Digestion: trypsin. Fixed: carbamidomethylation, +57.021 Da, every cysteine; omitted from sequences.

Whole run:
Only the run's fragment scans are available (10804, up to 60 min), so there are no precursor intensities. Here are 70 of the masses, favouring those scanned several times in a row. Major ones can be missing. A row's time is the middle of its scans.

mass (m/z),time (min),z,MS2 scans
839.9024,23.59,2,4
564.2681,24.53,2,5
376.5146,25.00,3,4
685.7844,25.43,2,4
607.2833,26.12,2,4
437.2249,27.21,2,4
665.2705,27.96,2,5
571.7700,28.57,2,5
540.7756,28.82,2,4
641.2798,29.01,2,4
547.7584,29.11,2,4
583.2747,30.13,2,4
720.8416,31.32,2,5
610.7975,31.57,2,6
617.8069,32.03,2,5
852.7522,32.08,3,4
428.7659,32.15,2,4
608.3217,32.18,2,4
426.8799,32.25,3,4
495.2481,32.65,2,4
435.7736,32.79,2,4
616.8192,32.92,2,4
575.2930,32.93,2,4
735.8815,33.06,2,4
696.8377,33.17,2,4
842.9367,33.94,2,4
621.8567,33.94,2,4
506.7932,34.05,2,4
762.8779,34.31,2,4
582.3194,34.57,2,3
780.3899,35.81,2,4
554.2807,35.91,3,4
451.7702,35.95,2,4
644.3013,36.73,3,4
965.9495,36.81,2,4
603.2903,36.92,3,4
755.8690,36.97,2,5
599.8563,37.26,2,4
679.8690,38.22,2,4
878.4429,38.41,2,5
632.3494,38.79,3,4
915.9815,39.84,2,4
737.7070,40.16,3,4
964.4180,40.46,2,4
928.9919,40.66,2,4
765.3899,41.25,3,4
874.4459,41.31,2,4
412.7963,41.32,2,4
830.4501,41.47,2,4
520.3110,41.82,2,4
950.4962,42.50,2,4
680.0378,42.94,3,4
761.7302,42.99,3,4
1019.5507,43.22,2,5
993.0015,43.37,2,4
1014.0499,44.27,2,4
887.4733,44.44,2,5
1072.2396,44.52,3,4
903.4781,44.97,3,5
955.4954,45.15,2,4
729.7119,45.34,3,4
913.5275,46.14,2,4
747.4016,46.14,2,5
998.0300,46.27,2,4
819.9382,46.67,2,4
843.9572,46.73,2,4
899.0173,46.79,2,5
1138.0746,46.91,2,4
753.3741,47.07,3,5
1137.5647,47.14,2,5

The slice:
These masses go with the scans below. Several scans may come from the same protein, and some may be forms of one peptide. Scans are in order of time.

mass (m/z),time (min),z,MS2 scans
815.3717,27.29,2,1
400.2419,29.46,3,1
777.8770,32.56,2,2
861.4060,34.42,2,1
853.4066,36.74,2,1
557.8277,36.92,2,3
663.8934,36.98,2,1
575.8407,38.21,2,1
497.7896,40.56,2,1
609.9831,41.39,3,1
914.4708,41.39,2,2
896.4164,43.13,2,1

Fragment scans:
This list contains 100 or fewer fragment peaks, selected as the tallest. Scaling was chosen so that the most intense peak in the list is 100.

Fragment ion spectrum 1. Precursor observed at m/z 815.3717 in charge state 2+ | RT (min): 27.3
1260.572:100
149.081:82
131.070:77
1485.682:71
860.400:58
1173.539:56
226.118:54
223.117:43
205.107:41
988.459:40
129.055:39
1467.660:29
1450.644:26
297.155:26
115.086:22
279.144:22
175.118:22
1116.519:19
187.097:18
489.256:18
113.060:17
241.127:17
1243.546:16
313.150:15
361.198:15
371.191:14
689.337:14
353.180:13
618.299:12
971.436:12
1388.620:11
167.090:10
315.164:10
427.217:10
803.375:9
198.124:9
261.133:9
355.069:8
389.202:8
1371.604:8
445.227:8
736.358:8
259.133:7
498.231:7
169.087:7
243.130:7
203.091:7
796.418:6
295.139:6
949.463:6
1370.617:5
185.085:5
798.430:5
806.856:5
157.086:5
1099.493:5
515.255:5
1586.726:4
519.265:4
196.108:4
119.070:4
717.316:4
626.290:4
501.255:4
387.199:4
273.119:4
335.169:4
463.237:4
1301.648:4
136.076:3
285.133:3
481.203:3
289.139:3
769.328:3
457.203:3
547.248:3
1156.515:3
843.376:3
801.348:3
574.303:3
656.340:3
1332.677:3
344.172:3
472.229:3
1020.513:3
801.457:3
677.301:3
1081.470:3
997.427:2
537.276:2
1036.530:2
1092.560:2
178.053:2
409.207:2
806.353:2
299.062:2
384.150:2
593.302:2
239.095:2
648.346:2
Peak labels: 175.12: y1+, 361.20: y2+, 489.26: y3+, 618.30: y4+, 689.34: y5+, 803.38: y6+, 860.40: y7+, 988.46: y8+, 1116.52: y9+, 1173.54: y10+, 1260.57: y11+, 1388.62: y12+, 1485.68: y13+, 457.20: b5+, 344.17: y2-NH3+, 472.23: y3-NH3+, 843.38: y7-NH3+, 971.44: y8-NH3+, 1099.49: y9-NH3+, 1156.52: y10-NH3+, 1243.55: y11-NH3+, 1370.62: y12-H2O+, 1371.60: y12-NH3+, 1467.66: y13-H2O+, 806.86: precursor-NH3++, 198.12: internal PQ-CO, 226.12: internal PQ, 273.12: internal QSG, 295.14: internal SPQ-H2O, 313.15: internal SPQ, 498.23: internal PQSGQ, 626.29: internal PQSGQQ
Call: GSPQSGQQGNAEQWR
Confidence: very strong, 99%
Also possible: none
Protein: RRM domain-containing protein (LOC112286738, A0A7I4FVR2, Physcomitrium patens)

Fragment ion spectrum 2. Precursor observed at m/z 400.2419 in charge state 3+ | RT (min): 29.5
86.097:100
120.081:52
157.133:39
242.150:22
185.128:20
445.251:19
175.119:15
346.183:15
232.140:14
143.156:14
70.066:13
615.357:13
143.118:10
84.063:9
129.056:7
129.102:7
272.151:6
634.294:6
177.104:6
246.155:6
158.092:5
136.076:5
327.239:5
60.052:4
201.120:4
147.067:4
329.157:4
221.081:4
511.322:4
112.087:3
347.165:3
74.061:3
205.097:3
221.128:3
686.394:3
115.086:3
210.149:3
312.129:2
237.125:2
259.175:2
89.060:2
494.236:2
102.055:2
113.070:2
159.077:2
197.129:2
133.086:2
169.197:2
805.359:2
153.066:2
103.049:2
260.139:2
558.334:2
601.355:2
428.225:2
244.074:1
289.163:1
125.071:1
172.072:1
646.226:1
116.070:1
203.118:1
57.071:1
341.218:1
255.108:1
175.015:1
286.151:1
Peak labels: none
Call: no peptide assigned
Some peaks fit a peptide that may have been co-isolated: LAGLVGNR [z=2] - 175.12: y1+, 185.13: b2+, 242.15: b3+, 289.16: y2+, 346.18: y3+, 445.25: y4+, 511.32: b6+, 558.33: y5+, 615.36: y6+, 686.39: y7+

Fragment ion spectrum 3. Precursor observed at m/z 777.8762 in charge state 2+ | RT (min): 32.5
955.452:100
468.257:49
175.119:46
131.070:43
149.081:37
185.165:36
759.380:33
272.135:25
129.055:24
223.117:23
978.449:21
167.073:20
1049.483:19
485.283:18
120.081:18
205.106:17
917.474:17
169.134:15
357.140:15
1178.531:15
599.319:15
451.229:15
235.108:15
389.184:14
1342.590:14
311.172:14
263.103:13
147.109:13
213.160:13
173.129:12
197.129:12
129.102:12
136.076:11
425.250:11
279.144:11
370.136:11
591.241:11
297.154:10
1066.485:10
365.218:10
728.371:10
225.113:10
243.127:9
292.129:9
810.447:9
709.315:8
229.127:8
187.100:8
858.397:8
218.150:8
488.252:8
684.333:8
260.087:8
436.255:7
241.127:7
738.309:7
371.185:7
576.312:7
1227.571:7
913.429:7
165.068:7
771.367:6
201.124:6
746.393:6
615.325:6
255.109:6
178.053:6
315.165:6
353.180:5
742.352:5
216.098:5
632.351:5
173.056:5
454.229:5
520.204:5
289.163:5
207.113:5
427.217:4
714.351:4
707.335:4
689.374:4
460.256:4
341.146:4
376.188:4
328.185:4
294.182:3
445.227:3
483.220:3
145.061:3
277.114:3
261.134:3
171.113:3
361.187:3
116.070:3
Peak labels: 218.15: y2+, 365.22: y3+, 436.26: y4+, 599.32: y5+, 714.35: y6+, 771.37: y7+, 858.40: y8+, 955.45: y9+, 1227.57: y12+, 1342.59: y13+, 213.16: b2+, 328.19: b3+, 129.10: y1-H2O+, 201.12: y2-NH3+, 1066.49: y10-NH3+, 454.23: b5-H2O+, 185.17: a2+, 260.09: internal DGS, 357.14: internal PSGD, 520.20: internal PSGDY, 591.24: internal PSGDYA, 120.08: imm(F), 136.08: imm(Y)
Call: IVDGSQPSGDYAFAK
Confidence: very strong, 99%
Also possible: none
Protein: Myb-like domain-containing protein (LOC112284211, A0A2K1LAZ3, Physcomitrium patens)
Further peaks fit a co-eluting peptide: DFIEAGSEEGSGVTR [z=2] - 175.12: y1+, 263.10: b2+, 376.19: b3+, 576.31: y6+, 978.45: y10+, 1049.48: y11+, 1178.53: y12+

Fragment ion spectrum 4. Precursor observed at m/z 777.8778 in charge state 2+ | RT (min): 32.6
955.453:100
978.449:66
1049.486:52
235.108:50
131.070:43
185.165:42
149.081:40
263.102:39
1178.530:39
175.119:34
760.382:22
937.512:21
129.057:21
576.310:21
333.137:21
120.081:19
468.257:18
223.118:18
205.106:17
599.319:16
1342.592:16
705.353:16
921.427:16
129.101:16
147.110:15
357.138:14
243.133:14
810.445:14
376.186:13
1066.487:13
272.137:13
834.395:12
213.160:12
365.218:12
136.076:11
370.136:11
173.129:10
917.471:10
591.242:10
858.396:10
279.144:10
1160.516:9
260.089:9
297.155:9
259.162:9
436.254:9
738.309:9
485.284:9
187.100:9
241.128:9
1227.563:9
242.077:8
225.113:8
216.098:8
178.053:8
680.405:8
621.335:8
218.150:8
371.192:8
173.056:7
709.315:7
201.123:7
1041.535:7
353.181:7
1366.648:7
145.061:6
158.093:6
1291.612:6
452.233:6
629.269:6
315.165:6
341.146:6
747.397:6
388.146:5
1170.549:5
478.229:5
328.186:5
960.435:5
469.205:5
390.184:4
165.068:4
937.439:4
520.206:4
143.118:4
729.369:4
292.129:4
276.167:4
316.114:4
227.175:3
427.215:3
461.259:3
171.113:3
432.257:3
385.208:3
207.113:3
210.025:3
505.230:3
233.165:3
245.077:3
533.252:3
Same precursor as scan 3 and at about the same time. Recurring here: scan 3's y2+, y3+, y4+, y5+, y8+, y9+, y12+ and y13+.
Peak labels: 218.15: y2+, 365.22: y3+, 436.25: y4+, 599.32: y5+, 858.40: y8+, 955.45: y9+, 478.23: y9++, 1170.55: y11+, 1227.56: y12+, 1342.59: y13+, 213.16: b2+, 328.19: b3+, 385.21: b4+, 129.10: y1-H2O+, 201.12: y2-NH3+, 937.44: y9-H2O+, 1066.49: y10-NH3+, 533.25: y10-H2O++, 185.17: a2+, 242.08: internal DGS-H2O, 260.09: internal DGS, 357.14: internal PSGD, 388.15: internal DGSQ, 520.21: internal PSGDY, 591.24: internal PSGDYA, 120.08: imm(F), 136.08: imm(Y)
Call: IVDGSQPSGDYAFAK
Confidence: very strong, 99%
Also possible: none
Protein: Myb-like domain-containing protein (LOC112284211, A0A2K1LAZ3, Physcomitrium patens)
Further peaks fit a co-eluting peptide: DFIEAGSEEGSGVTR [z=2] - 175.12: y1+, 263.10: b2+, 276.17: y2+, 376.19: b3+, 432.26: y4+, 505.23: b4+, 576.31: y6+, 705.35: y7+, 834.40: y8+, 921.43: y9+, 978.45: y10+, 1049.49: y11+, 1178.53: y12+, 1291.61: y13+

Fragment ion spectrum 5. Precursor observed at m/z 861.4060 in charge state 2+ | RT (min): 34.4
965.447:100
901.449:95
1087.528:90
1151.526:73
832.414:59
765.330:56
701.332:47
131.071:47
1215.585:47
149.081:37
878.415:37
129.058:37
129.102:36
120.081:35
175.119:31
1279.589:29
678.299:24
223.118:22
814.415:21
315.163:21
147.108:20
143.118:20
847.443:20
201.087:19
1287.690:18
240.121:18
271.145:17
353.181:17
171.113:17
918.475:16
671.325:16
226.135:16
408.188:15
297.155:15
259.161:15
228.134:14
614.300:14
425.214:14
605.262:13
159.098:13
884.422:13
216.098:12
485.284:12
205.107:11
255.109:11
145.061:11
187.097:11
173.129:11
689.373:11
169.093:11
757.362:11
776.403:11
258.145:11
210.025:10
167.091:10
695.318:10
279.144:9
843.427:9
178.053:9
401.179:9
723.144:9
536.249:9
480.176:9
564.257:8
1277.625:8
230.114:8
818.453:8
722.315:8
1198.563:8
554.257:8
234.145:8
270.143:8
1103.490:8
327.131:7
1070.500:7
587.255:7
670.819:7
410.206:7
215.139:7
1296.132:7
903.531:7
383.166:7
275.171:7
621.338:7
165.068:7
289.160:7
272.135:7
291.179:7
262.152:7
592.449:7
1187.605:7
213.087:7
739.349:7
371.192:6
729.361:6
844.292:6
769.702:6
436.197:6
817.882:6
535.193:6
Peak labels: 175.12: y1+, 289.16: y2+, 436.20: y3+, 564.26: y4+, 678.30: y5+, 765.33: y6+, 878.42: y7+, 965.45: y8+, 1151.53: y9+, 1279.59: y10+, 171.11: b2+, 228.13: b3+, 315.16: b4+, 757.36: b7+, 272.14: y2-NH3+, 614.30: y5-CH4SO+, 701.33: y6-CH4SO+, 814.42: y7-CH4SO+, 901.45: y8-CH4SO+, 1087.53: y9-CH4SO+, 1215.59: y10-CH4SO+, 695.32: y11-H2O++, 297.16: b4-H2O+, 425.21: b5-H2O+, 554.26: b6-NH3+, 739.35: b7-H2O+, 143.12: a2+, 258.15: internal LGS, 401.18: internal GSQQ
Call: GLGSQQWSLSNQM[+15.9949]NR
Confidence: very strong, 99%
Also possible: none
Protein: RRM domain-containing protein (LOC112286738, A0A7I4FVR2, Physcomitrium patens)

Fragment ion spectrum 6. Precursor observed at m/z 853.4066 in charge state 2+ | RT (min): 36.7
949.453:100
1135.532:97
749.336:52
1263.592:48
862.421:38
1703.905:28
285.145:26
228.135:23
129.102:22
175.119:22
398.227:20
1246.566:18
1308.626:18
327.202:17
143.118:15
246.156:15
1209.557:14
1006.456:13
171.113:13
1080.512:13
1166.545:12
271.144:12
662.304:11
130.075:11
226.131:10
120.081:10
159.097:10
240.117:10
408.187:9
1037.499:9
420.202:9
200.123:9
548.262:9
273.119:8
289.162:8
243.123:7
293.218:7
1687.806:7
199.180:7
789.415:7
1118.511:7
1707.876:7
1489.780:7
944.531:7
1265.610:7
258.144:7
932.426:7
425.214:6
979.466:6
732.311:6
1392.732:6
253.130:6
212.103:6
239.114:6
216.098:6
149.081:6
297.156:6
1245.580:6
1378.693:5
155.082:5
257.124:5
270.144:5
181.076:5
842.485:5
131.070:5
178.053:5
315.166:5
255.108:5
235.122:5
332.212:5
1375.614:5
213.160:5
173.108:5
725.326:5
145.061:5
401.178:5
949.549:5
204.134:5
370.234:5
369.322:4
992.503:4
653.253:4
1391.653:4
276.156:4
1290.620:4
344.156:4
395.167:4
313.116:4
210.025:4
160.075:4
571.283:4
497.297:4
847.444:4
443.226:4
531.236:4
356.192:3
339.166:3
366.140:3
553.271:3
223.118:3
Relative to scan 5, this peptide measures about 16.00 Da lighter. Shared peaks include scan 5's b2+, b3+, b4+, y1+ and y2+. Shifted by that mass: scan 5's y3+ to 420.20, y4+ to 548.26, y5+ to 662.30, y6+ to 749.34, y7+ to 862.42.
Peak labels: 175.12: y1+, 289.16: y2+, 420.20: y3+, 548.26: y4+, 662.30: y5+, 749.34: y6+, 862.42: y7+, 949.45: y8+, 1135.53: y9+, 1263.59: y10+, 1391.65: y11+, 171.11: b2+, 228.14: b3+, 315.17: b4+, 443.23: b5+, 571.28: b6+, 531.24: y4-NH3+, 732.31: y6-NH3+, 932.43: y8-NH3+, 1118.51: y9-NH3+, 1245.58: y10-H2O+, 1246.57: y10-NH3+, 297.16: b4-H2O+, 425.21: b5-H2O+, 553.27: b6-H2O+, 143.12: a2+, 145.06: internal GS, 216.10: internal SQ, 255.11: internal GSQ-H2O, 257.12: internal QQ, 258.14: internal LGS, 273.12: internal GSQ, 344.16: internal SQQ, 401.18: internal GSQQ
Call: GLGSQQWSLSNQMNR
Confidence: very strong, 99%
Also possible: none
Protein: RRM domain-containing protein (LOC112286738, A0A7I4FVR2, Physcomitrium patens)

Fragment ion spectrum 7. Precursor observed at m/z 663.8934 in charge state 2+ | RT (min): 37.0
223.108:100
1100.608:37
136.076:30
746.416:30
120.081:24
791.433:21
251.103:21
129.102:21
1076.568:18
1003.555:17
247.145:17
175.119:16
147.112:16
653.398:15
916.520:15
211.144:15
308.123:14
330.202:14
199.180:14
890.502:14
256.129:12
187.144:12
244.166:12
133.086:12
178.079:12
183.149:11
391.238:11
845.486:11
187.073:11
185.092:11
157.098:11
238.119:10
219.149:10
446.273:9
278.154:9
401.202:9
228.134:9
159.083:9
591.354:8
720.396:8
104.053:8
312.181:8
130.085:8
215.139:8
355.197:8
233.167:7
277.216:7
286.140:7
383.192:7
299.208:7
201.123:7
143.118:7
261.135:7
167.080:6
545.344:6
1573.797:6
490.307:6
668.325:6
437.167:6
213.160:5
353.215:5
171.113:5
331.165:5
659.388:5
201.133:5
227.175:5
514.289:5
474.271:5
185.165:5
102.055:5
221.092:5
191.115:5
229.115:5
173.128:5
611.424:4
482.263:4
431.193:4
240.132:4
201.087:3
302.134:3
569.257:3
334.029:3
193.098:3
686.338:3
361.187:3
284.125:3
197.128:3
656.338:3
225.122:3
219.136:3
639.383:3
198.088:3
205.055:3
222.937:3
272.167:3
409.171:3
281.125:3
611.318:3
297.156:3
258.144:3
Peak labels: 175.12: y1+, 446.27: y4+, 545.34: y5+, 659.39: y6+, 746.42: y7+, 845.49: y8+, 916.52: y9+, 1003.56: y10+, 1100.61: y11+, 227.18: b2+, 199.18: a2+
Call: IIPSAVSNVSLAR
Confidence: very strong, 99%
Also possible: none
Protein: Aminotransferase class V domain-containing protein (LOC112278865, A0A7I4D5M3, Physcomitrium patens)
Further peaks fit a co-eluting peptide: SYGEVAETVIMK [z=2] - 147.11: y1+, 251.10: b2+, 278.15: y2+, 308.12: b3+, 391.24: y3+, 437.17: b4+, 490.31: y4+, 591.35: y5+, 720.40: y6+, 791.43: y7+, 890.50: y8+, 1076.57: y10+

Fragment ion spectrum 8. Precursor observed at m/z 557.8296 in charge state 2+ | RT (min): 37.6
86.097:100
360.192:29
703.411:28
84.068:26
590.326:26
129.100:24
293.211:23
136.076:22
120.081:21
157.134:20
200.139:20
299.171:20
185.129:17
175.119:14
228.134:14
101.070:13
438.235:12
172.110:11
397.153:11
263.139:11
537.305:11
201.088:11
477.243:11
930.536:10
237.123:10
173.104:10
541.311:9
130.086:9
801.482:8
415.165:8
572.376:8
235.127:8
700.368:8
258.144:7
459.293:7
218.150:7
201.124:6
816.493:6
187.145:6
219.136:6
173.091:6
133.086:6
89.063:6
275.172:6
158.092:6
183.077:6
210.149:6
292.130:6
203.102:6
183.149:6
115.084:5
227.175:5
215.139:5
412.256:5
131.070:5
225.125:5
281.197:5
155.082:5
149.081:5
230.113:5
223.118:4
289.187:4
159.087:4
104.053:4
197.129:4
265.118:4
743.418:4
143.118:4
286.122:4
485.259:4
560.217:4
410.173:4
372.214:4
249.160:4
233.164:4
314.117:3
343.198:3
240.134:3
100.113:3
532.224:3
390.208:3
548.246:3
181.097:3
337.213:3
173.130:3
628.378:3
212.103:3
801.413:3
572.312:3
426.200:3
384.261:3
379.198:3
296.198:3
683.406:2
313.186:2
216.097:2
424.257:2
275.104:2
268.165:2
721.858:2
Peak labels: 175.12: y1+, 390.21: y3+, 477.24: y4+, 590.33: y5+, 703.41: y6+, 816.49: y7+, 930.54: y8+, 185.13: b2+, 299.17: b3+, 412.26: b4+, 158.09: y1-NH3+, 572.31: y5-H2O+, 157.13: a2+, 384.26: a4+, 86.10: imm(L/I), 101.07: imm(Q)
Call: ALNIILSQSR
Confidence: strong, 90%
Also possible: none
Protein: Myb-like domain-containing protein (LOC112284211, A0A2K1LAZ3, Physcomitrium patens)
Further peaks fit a co-eluting peptide: EAITQIVAAAK [z=2] - 201.09: b2+, 218.15: y2+, 289.19: y3+, 459.29: y5+, 572.38: y6+, 801.48: y8+

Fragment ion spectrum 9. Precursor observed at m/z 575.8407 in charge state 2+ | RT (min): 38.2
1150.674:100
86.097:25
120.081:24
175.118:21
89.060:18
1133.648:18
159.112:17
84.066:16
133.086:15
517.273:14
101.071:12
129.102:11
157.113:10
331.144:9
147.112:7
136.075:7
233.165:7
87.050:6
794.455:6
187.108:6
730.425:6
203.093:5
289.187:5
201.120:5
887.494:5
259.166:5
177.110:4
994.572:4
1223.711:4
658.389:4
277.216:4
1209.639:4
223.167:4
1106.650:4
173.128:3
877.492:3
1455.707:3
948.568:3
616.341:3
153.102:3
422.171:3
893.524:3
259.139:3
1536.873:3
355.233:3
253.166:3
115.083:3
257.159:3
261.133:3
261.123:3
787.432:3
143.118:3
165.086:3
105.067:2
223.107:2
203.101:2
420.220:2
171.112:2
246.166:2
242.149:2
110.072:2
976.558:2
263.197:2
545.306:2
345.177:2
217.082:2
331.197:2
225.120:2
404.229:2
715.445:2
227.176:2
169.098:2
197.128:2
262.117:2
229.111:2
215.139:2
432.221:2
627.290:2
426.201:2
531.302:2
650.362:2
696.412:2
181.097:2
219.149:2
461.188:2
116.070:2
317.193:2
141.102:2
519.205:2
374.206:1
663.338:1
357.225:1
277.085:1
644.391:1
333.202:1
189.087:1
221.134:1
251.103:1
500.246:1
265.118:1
Peak labels: 175.12: y1+, 794.46: y6+, 893.52: y7+, 994.57: y8+, 357.23: b3+, 730.43: b6+, 877.49: b7+, 976.56: b8+, 257.16: y2-NH3+, 404.23: y3-NH3+, 948.57: a8+, 1150.67: precursor+, 86.10: imm(L/I), 120.08: imm(F), 136.08: imm(Y)
Call: RTVPYLFVR
Confidence: very strong, 99%
Also possible: none
Protein: Sm domain-containing protein (LOC112276367, A0A2K1IGH5, Physcomitrium patens)
Further peaks fit a co-eluting peptide: LSYELIDAAR [z=2] - 317.19: y3+, 432.22: y4+, 545.31: y5+, 658.39: y6+, 787.43: y7+

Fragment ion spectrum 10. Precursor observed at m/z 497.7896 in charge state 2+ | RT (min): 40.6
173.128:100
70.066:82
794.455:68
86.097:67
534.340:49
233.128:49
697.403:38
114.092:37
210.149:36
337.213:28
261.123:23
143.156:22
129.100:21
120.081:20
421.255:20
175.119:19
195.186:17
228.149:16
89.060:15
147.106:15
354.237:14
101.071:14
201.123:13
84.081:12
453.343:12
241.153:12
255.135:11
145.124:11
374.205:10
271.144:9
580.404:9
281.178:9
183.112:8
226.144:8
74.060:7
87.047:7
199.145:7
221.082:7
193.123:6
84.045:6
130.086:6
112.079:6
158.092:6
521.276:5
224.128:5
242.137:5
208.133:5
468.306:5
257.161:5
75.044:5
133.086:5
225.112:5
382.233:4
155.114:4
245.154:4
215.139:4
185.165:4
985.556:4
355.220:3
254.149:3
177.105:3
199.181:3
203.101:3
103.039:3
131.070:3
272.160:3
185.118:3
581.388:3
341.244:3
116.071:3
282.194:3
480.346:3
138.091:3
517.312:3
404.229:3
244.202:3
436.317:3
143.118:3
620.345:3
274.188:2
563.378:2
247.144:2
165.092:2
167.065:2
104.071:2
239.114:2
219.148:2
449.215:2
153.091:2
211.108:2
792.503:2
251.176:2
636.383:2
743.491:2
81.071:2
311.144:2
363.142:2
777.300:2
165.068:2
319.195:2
Relative to scan 9, the neutral mass is about 156.10 Da lighter. The peaks in common include scan 9's y1+ and y6+. Moved by the same mass: scan 9's b3+ to 201.12 (b2+ here).
Peak labels: 175.12: y1+, 274.19: y2+, 421.26: y3+, 534.34: y4+, 697.40: y5+, 794.46: y6+, 201.12: b2+, 158.09: y1-NH3+, 257.16: y2-NH3+, 404.23: y3-NH3+, 517.31: y4-NH3+, 183.11: b2-H2O+, 74.06: a1+, 173.13: a2+, 219.15: internal FV-CO, 233.13: internal PY-CO, 247.14: internal FV, 261.12: internal PY, 374.21: internal PYL, 521.28: internal PYLF, 620.35: internal PYLFV, 70.07: imm(P), 86.10: imm(L/I), 120.08: imm(F)
Call: TVPYLFVR
Confidence: very strong, 99%
Also possible: none
Protein: Sm domain-containing protein (LOC112276367, A0A2K1IGH5, Physcomitrium patens)

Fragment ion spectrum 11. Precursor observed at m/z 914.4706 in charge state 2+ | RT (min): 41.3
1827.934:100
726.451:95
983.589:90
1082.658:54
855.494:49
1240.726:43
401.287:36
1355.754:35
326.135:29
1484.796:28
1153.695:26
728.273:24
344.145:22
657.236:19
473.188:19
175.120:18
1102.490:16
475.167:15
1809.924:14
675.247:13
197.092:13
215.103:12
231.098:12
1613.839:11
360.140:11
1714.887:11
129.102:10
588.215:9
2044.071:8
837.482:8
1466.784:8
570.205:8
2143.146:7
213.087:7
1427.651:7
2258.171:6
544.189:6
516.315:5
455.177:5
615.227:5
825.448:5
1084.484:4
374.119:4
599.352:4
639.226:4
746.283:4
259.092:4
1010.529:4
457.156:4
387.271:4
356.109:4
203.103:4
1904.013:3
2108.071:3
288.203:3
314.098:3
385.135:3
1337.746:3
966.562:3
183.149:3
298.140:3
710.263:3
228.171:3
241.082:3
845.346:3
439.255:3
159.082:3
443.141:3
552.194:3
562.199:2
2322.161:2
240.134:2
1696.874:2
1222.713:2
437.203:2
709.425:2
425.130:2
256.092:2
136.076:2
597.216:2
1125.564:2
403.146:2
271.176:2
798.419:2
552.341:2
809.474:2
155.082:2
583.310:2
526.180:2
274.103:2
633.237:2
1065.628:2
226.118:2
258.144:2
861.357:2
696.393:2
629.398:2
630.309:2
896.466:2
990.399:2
Peak labels: 175.12: y1+, 288.20: y2+, 401.29: y3+, 516.32: y4+, 629.40: y5+, 726.45: y6+, 855.49: y7+, 983.59: y8+, 1082.66: y9+, 1153.70: y10+, 1240.73: y11+, 1355.75: y12+, 1484.80: y13+, 1613.84: y14+, 1714.89: y15+, 215.10: b2+, 344.15: b3+, 473.19: b4+, 588.22: b5+, 675.25: b6+, 746.28: b7+, 845.35: b8+, 1102.49: b10+, 1427.65: b13+, 271.18: y2-NH3+, 709.43: y6-NH3+, 837.48: y7-H2O+, 966.56: y8-NH3+, 1065.63: y9-NH3+, 1222.71: y11-H2O+, 1337.75: y12-H2O+, 1466.78: y13-H2O+, 798.42: y14-H2O++, 1696.87: y15-H2O+, 197.09: b2-H2O+, 326.14: b3-H2O+, 455.18: b4-H2O+, 570.21: b5-H2O+, 657.24: b6-H2O+, 728.27: b7-H2O+, 1084.48: b10-H2O+, 1827.93: precursor+, 203.10: internal TE-CO, 213.09: internal TE-H2O, 228.17: internal VK, 231.10: internal TE, 240.13: internal KE-H2O, 241.08: internal EE-H2O, 256.09: internal DSA-H2O, 258.14: internal KE, 259.09: internal EE, 274.10: internal DSA, 356.11: internal EED-H2O, 360.14: internal TEE, 374.12: internal EED, 403.15: internal EDSA, 439.26: internal PLDL, 475.17: internal TEED, 552.34: internal PLDLI
Call: [+42.0106]-ATEEDSAVKEPLDLIR
Confidence: very strong, 99%
Also possible: none
Protein: Sm domain-containing protein (LOC112276367, A0A2K1IGH5, Physcomitrium patens)

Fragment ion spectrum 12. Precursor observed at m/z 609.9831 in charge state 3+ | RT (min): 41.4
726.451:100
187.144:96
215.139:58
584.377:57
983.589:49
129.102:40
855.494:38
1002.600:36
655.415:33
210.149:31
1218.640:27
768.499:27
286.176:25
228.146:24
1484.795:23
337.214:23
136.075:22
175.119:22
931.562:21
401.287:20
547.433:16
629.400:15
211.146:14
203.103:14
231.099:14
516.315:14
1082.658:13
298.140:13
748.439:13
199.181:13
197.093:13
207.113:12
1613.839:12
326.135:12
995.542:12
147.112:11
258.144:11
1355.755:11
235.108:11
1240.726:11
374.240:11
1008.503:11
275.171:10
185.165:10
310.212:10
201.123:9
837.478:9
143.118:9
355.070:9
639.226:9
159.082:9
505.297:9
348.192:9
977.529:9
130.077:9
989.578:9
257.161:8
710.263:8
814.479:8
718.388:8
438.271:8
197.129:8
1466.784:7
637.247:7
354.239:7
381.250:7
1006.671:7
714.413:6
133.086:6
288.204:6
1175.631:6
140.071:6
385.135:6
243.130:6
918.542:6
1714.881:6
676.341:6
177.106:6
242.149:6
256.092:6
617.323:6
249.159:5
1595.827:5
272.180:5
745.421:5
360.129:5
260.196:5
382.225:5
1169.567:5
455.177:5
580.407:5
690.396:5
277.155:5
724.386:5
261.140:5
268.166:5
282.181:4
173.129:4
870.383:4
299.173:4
The same neutral mass as scan 11, in a different charge state and at about the same time. The peaks in common include that scan's y7+, y8+, y9+, y11+, y12+, y13+, y14+ and y15+.
Peak labels: 175.12: y1+, 288.20: y2+, 401.29: y3+, 516.32: y4+, 629.40: y5+, 726.45: y6+, 855.49: y7+, 983.59: y8+, 1082.66: y9+, 1240.73: y11+, 1355.76: y12+, 1484.80: y13+, 1613.84: y14+, 1714.88: y15+, 837.48: y7-H2O+, 1466.78: y13-H2O+, 1595.83: y14-H2O+, 197.09: b2-H2O+, 326.14: b3-H2O+, 455.18: b4-H2O+, 258.14: internal SAV
Call: [+42.0106]-ATEEDSAVKEPLDLIR
Confidence: very strong, 99%
Also possible: none
Protein: Sm domain-containing protein (LOC112276367, A0A2K1IGH5, Physcomitrium patens)

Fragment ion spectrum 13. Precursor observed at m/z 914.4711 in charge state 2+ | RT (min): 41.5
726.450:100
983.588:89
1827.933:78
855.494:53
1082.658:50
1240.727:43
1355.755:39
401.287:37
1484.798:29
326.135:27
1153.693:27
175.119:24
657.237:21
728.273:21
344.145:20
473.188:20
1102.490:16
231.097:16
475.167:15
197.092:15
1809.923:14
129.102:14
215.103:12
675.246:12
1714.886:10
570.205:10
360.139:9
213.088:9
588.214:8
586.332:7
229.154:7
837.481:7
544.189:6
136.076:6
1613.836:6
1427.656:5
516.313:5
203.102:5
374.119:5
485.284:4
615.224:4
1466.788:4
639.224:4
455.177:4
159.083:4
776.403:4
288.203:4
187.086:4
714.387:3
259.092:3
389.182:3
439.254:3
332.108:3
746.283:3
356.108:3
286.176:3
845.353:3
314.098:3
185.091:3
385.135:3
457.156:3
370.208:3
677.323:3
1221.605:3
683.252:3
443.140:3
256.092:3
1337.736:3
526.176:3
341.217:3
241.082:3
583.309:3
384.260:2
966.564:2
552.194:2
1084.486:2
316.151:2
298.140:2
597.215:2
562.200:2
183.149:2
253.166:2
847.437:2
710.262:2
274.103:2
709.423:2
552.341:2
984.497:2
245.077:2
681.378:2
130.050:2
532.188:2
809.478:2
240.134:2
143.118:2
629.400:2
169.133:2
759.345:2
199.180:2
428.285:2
The same neutral mass as scan 12, at another charge and at about the same time. Recurring here: that scan's y7+, y8+, y9+, y11+, y12+, y13+, y14+ and y15+.
Peak labels: 175.12: y1+, 288.20: y2+, 401.29: y3+, 516.31: y4+, 629.40: y5+, 726.45: y6+, 855.49: y7+, 983.59: y8+, 1082.66: y9+, 1153.69: y10+, 1240.73: y11+, 1355.76: y12+, 1484.80: y13+, 1613.84: y14+, 1714.89: y15+, 215.10: b2+, 344.15: b3+, 473.19: b4+, 588.21: b5+, 675.25: b6+, 746.28: b7+, 845.35: b8+, 1102.49: b10+, 1427.66: b13+, 384.26: y3-NH3+, 709.42: y6-NH3+, 837.48: y7-H2O+, 966.56: y8-NH3+, 1337.74: y12-H2O+, 1466.79: y13-H2O+, 197.09: b2-H2O+, 326.14: b3-H2O+, 455.18: b4-H2O+, 570.21: b5-H2O+, 657.24: b6-H2O+, 728.27: b7-H2O+, 1084.49: b10-H2O+, 316.15: a3+, 1827.93: precursor+, 203.10: internal TE-CO, 213.09: internal TE-H2O, 231.10: internal TE, 241.08: internal EE-H2O, 245.08: internal ED, 256.09: internal DSA-H2O, 259.09: internal EE, 274.10: internal DSA, 314.10: internal EDS-H2O, 332.11: internal EDS, 356.11: internal EED-H2O, 360.14: internal TEE, 374.12: internal EED, 439.25: internal PLDL, 475.17: internal TEED, 552.34: internal PLDLI
Call: [+42.0106]-ATEEDSAVKEPLDLIR
Confidence: very strong, 99%
Also possible: none
Protein: Sm domain-containing protein (LOC112276367, A0A2K1IGH5, Physcomitrium patens)

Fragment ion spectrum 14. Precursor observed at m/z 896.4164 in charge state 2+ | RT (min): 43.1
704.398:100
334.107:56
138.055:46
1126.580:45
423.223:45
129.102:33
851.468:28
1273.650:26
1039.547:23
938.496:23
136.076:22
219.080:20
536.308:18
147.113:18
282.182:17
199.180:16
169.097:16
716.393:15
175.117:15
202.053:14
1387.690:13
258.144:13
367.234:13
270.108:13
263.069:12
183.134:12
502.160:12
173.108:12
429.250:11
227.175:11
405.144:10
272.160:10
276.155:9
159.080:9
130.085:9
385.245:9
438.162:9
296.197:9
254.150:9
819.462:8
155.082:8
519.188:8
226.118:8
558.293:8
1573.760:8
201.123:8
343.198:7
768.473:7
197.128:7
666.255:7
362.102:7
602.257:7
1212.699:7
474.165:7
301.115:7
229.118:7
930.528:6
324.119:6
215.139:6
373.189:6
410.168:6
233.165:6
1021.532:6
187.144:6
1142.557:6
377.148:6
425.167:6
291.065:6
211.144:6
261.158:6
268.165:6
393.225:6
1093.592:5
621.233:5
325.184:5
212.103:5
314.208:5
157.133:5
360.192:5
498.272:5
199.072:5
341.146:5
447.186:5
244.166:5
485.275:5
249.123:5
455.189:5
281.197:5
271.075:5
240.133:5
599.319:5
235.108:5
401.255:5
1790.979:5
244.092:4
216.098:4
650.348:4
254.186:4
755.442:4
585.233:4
Peak labels: 147.11: y1+, 276.16: y2+, 423.22: y3+, 536.31: y4+, 704.40: y6+, 851.47: y7+, 938.50: y8+, 1039.55: y9+, 1126.58: y10+, 1273.65: y11+, 1387.69: y12+, 1573.76: y14+, 219.08: b2+, 334.11: b3+, 405.14: b4+, 519.19: b5+, 666.26: b6+, 129.10: y1-H2O+, 130.09: y1-NH3+, 258.14: y2-H2O+, 1021.53: y9-H2O+, 155.08: b2-CH4SO+, 270.11: b3-CH4SO+, 341.15: b4-CH4SO+, 455.19: b5-CH4SO+, 502.16: b5-NH3+, 602.26: b6-CH4SO+, 377.15: a4+, 169.10: internal PA, 233.17: internal IF-CO, 235.11: internal FS, 261.16: internal IF, 263.07: internal M[+15.9949]D, 282.18: internal PAI, 301.12: internal DAN, 429.25: internal FPAI, 558.29: internal PAIFE
Call: AM[+15.9949]DANFSTSFPAIFEK
Confidence: very strong, 99%
Also possible: none
Protein: RRM domain-containing protein (LOC112286738, A0A7I4FVR2, Physcomitrium patens)

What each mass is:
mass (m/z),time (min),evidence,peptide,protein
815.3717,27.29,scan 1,GSPQSGQQGNAEQWR,RRM domain-containing protein (A0A7I4FVR2)
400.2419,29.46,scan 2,unlabelled,-
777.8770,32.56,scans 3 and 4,IVDGSQPSGDYAFAK,Myb-like domain-containing protein (A0A2K1LAZ3)
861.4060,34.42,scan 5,GLGSQQWSLSNQM[+15.9949]NR,RRM domain-containing protein (A0A7I4FVR2)
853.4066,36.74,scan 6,GLGSQQWSLSNQMNR,RRM domain-containing protein (A0A7I4FVR2)
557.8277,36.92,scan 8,ALNIILSQSR,Myb-like domain-containing protein (A0A2K1LAZ3)
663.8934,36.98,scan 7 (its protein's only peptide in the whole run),IIPSAVSNVSLAR,Aminotransferase class V domain-containing protein (A0A7I4D5M3) (rests on one peptide)
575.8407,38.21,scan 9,RTVPYLFVR,Sm domain-containing protein (A0A2K1IGH5)
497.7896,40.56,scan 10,TVPYLFVR,Sm domain-containing protein (A0A2K1IGH5)
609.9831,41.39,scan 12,[+42.0106]-ATEEDSAVKEPLDLIR,Sm domain-containing protein (A0A2K1IGH5)
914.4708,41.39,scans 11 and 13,[+42.0106]-ATEEDSAVKEPLDLIR,Sm domain-containing protein (A0A2K1IGH5)
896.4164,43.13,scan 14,AM[+15.9949]DANFSTSFPAIFEK,RRM domain-containing protein (A0A7I4FVR2)

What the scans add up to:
- Scans 1, 5, 6 and 14: 3 peptides of RRM domain-containing protein (LOC112286738, A0A7I4FVR2, Physcomitrium patens). These scans cover residues 25-39, 48-62 and 109-124 of its 952 residues.
- Scans 3, 4 and 8: 2 peptides of Myb-like domain-containing protein (LOC112284211, A0A2K1LAZ3, Physcomitrium patens). These scans cover residues 92-106 and 208-217 of its 488 residues.
- Scans 9, 10, 11, 12 and 13: 3 peptides of Sm domain-containing protein (LOC112276367, A0A2K1IGH5, Physcomitrium patens). These scans cover residues 2-17 and 75-83 of its 97 residues.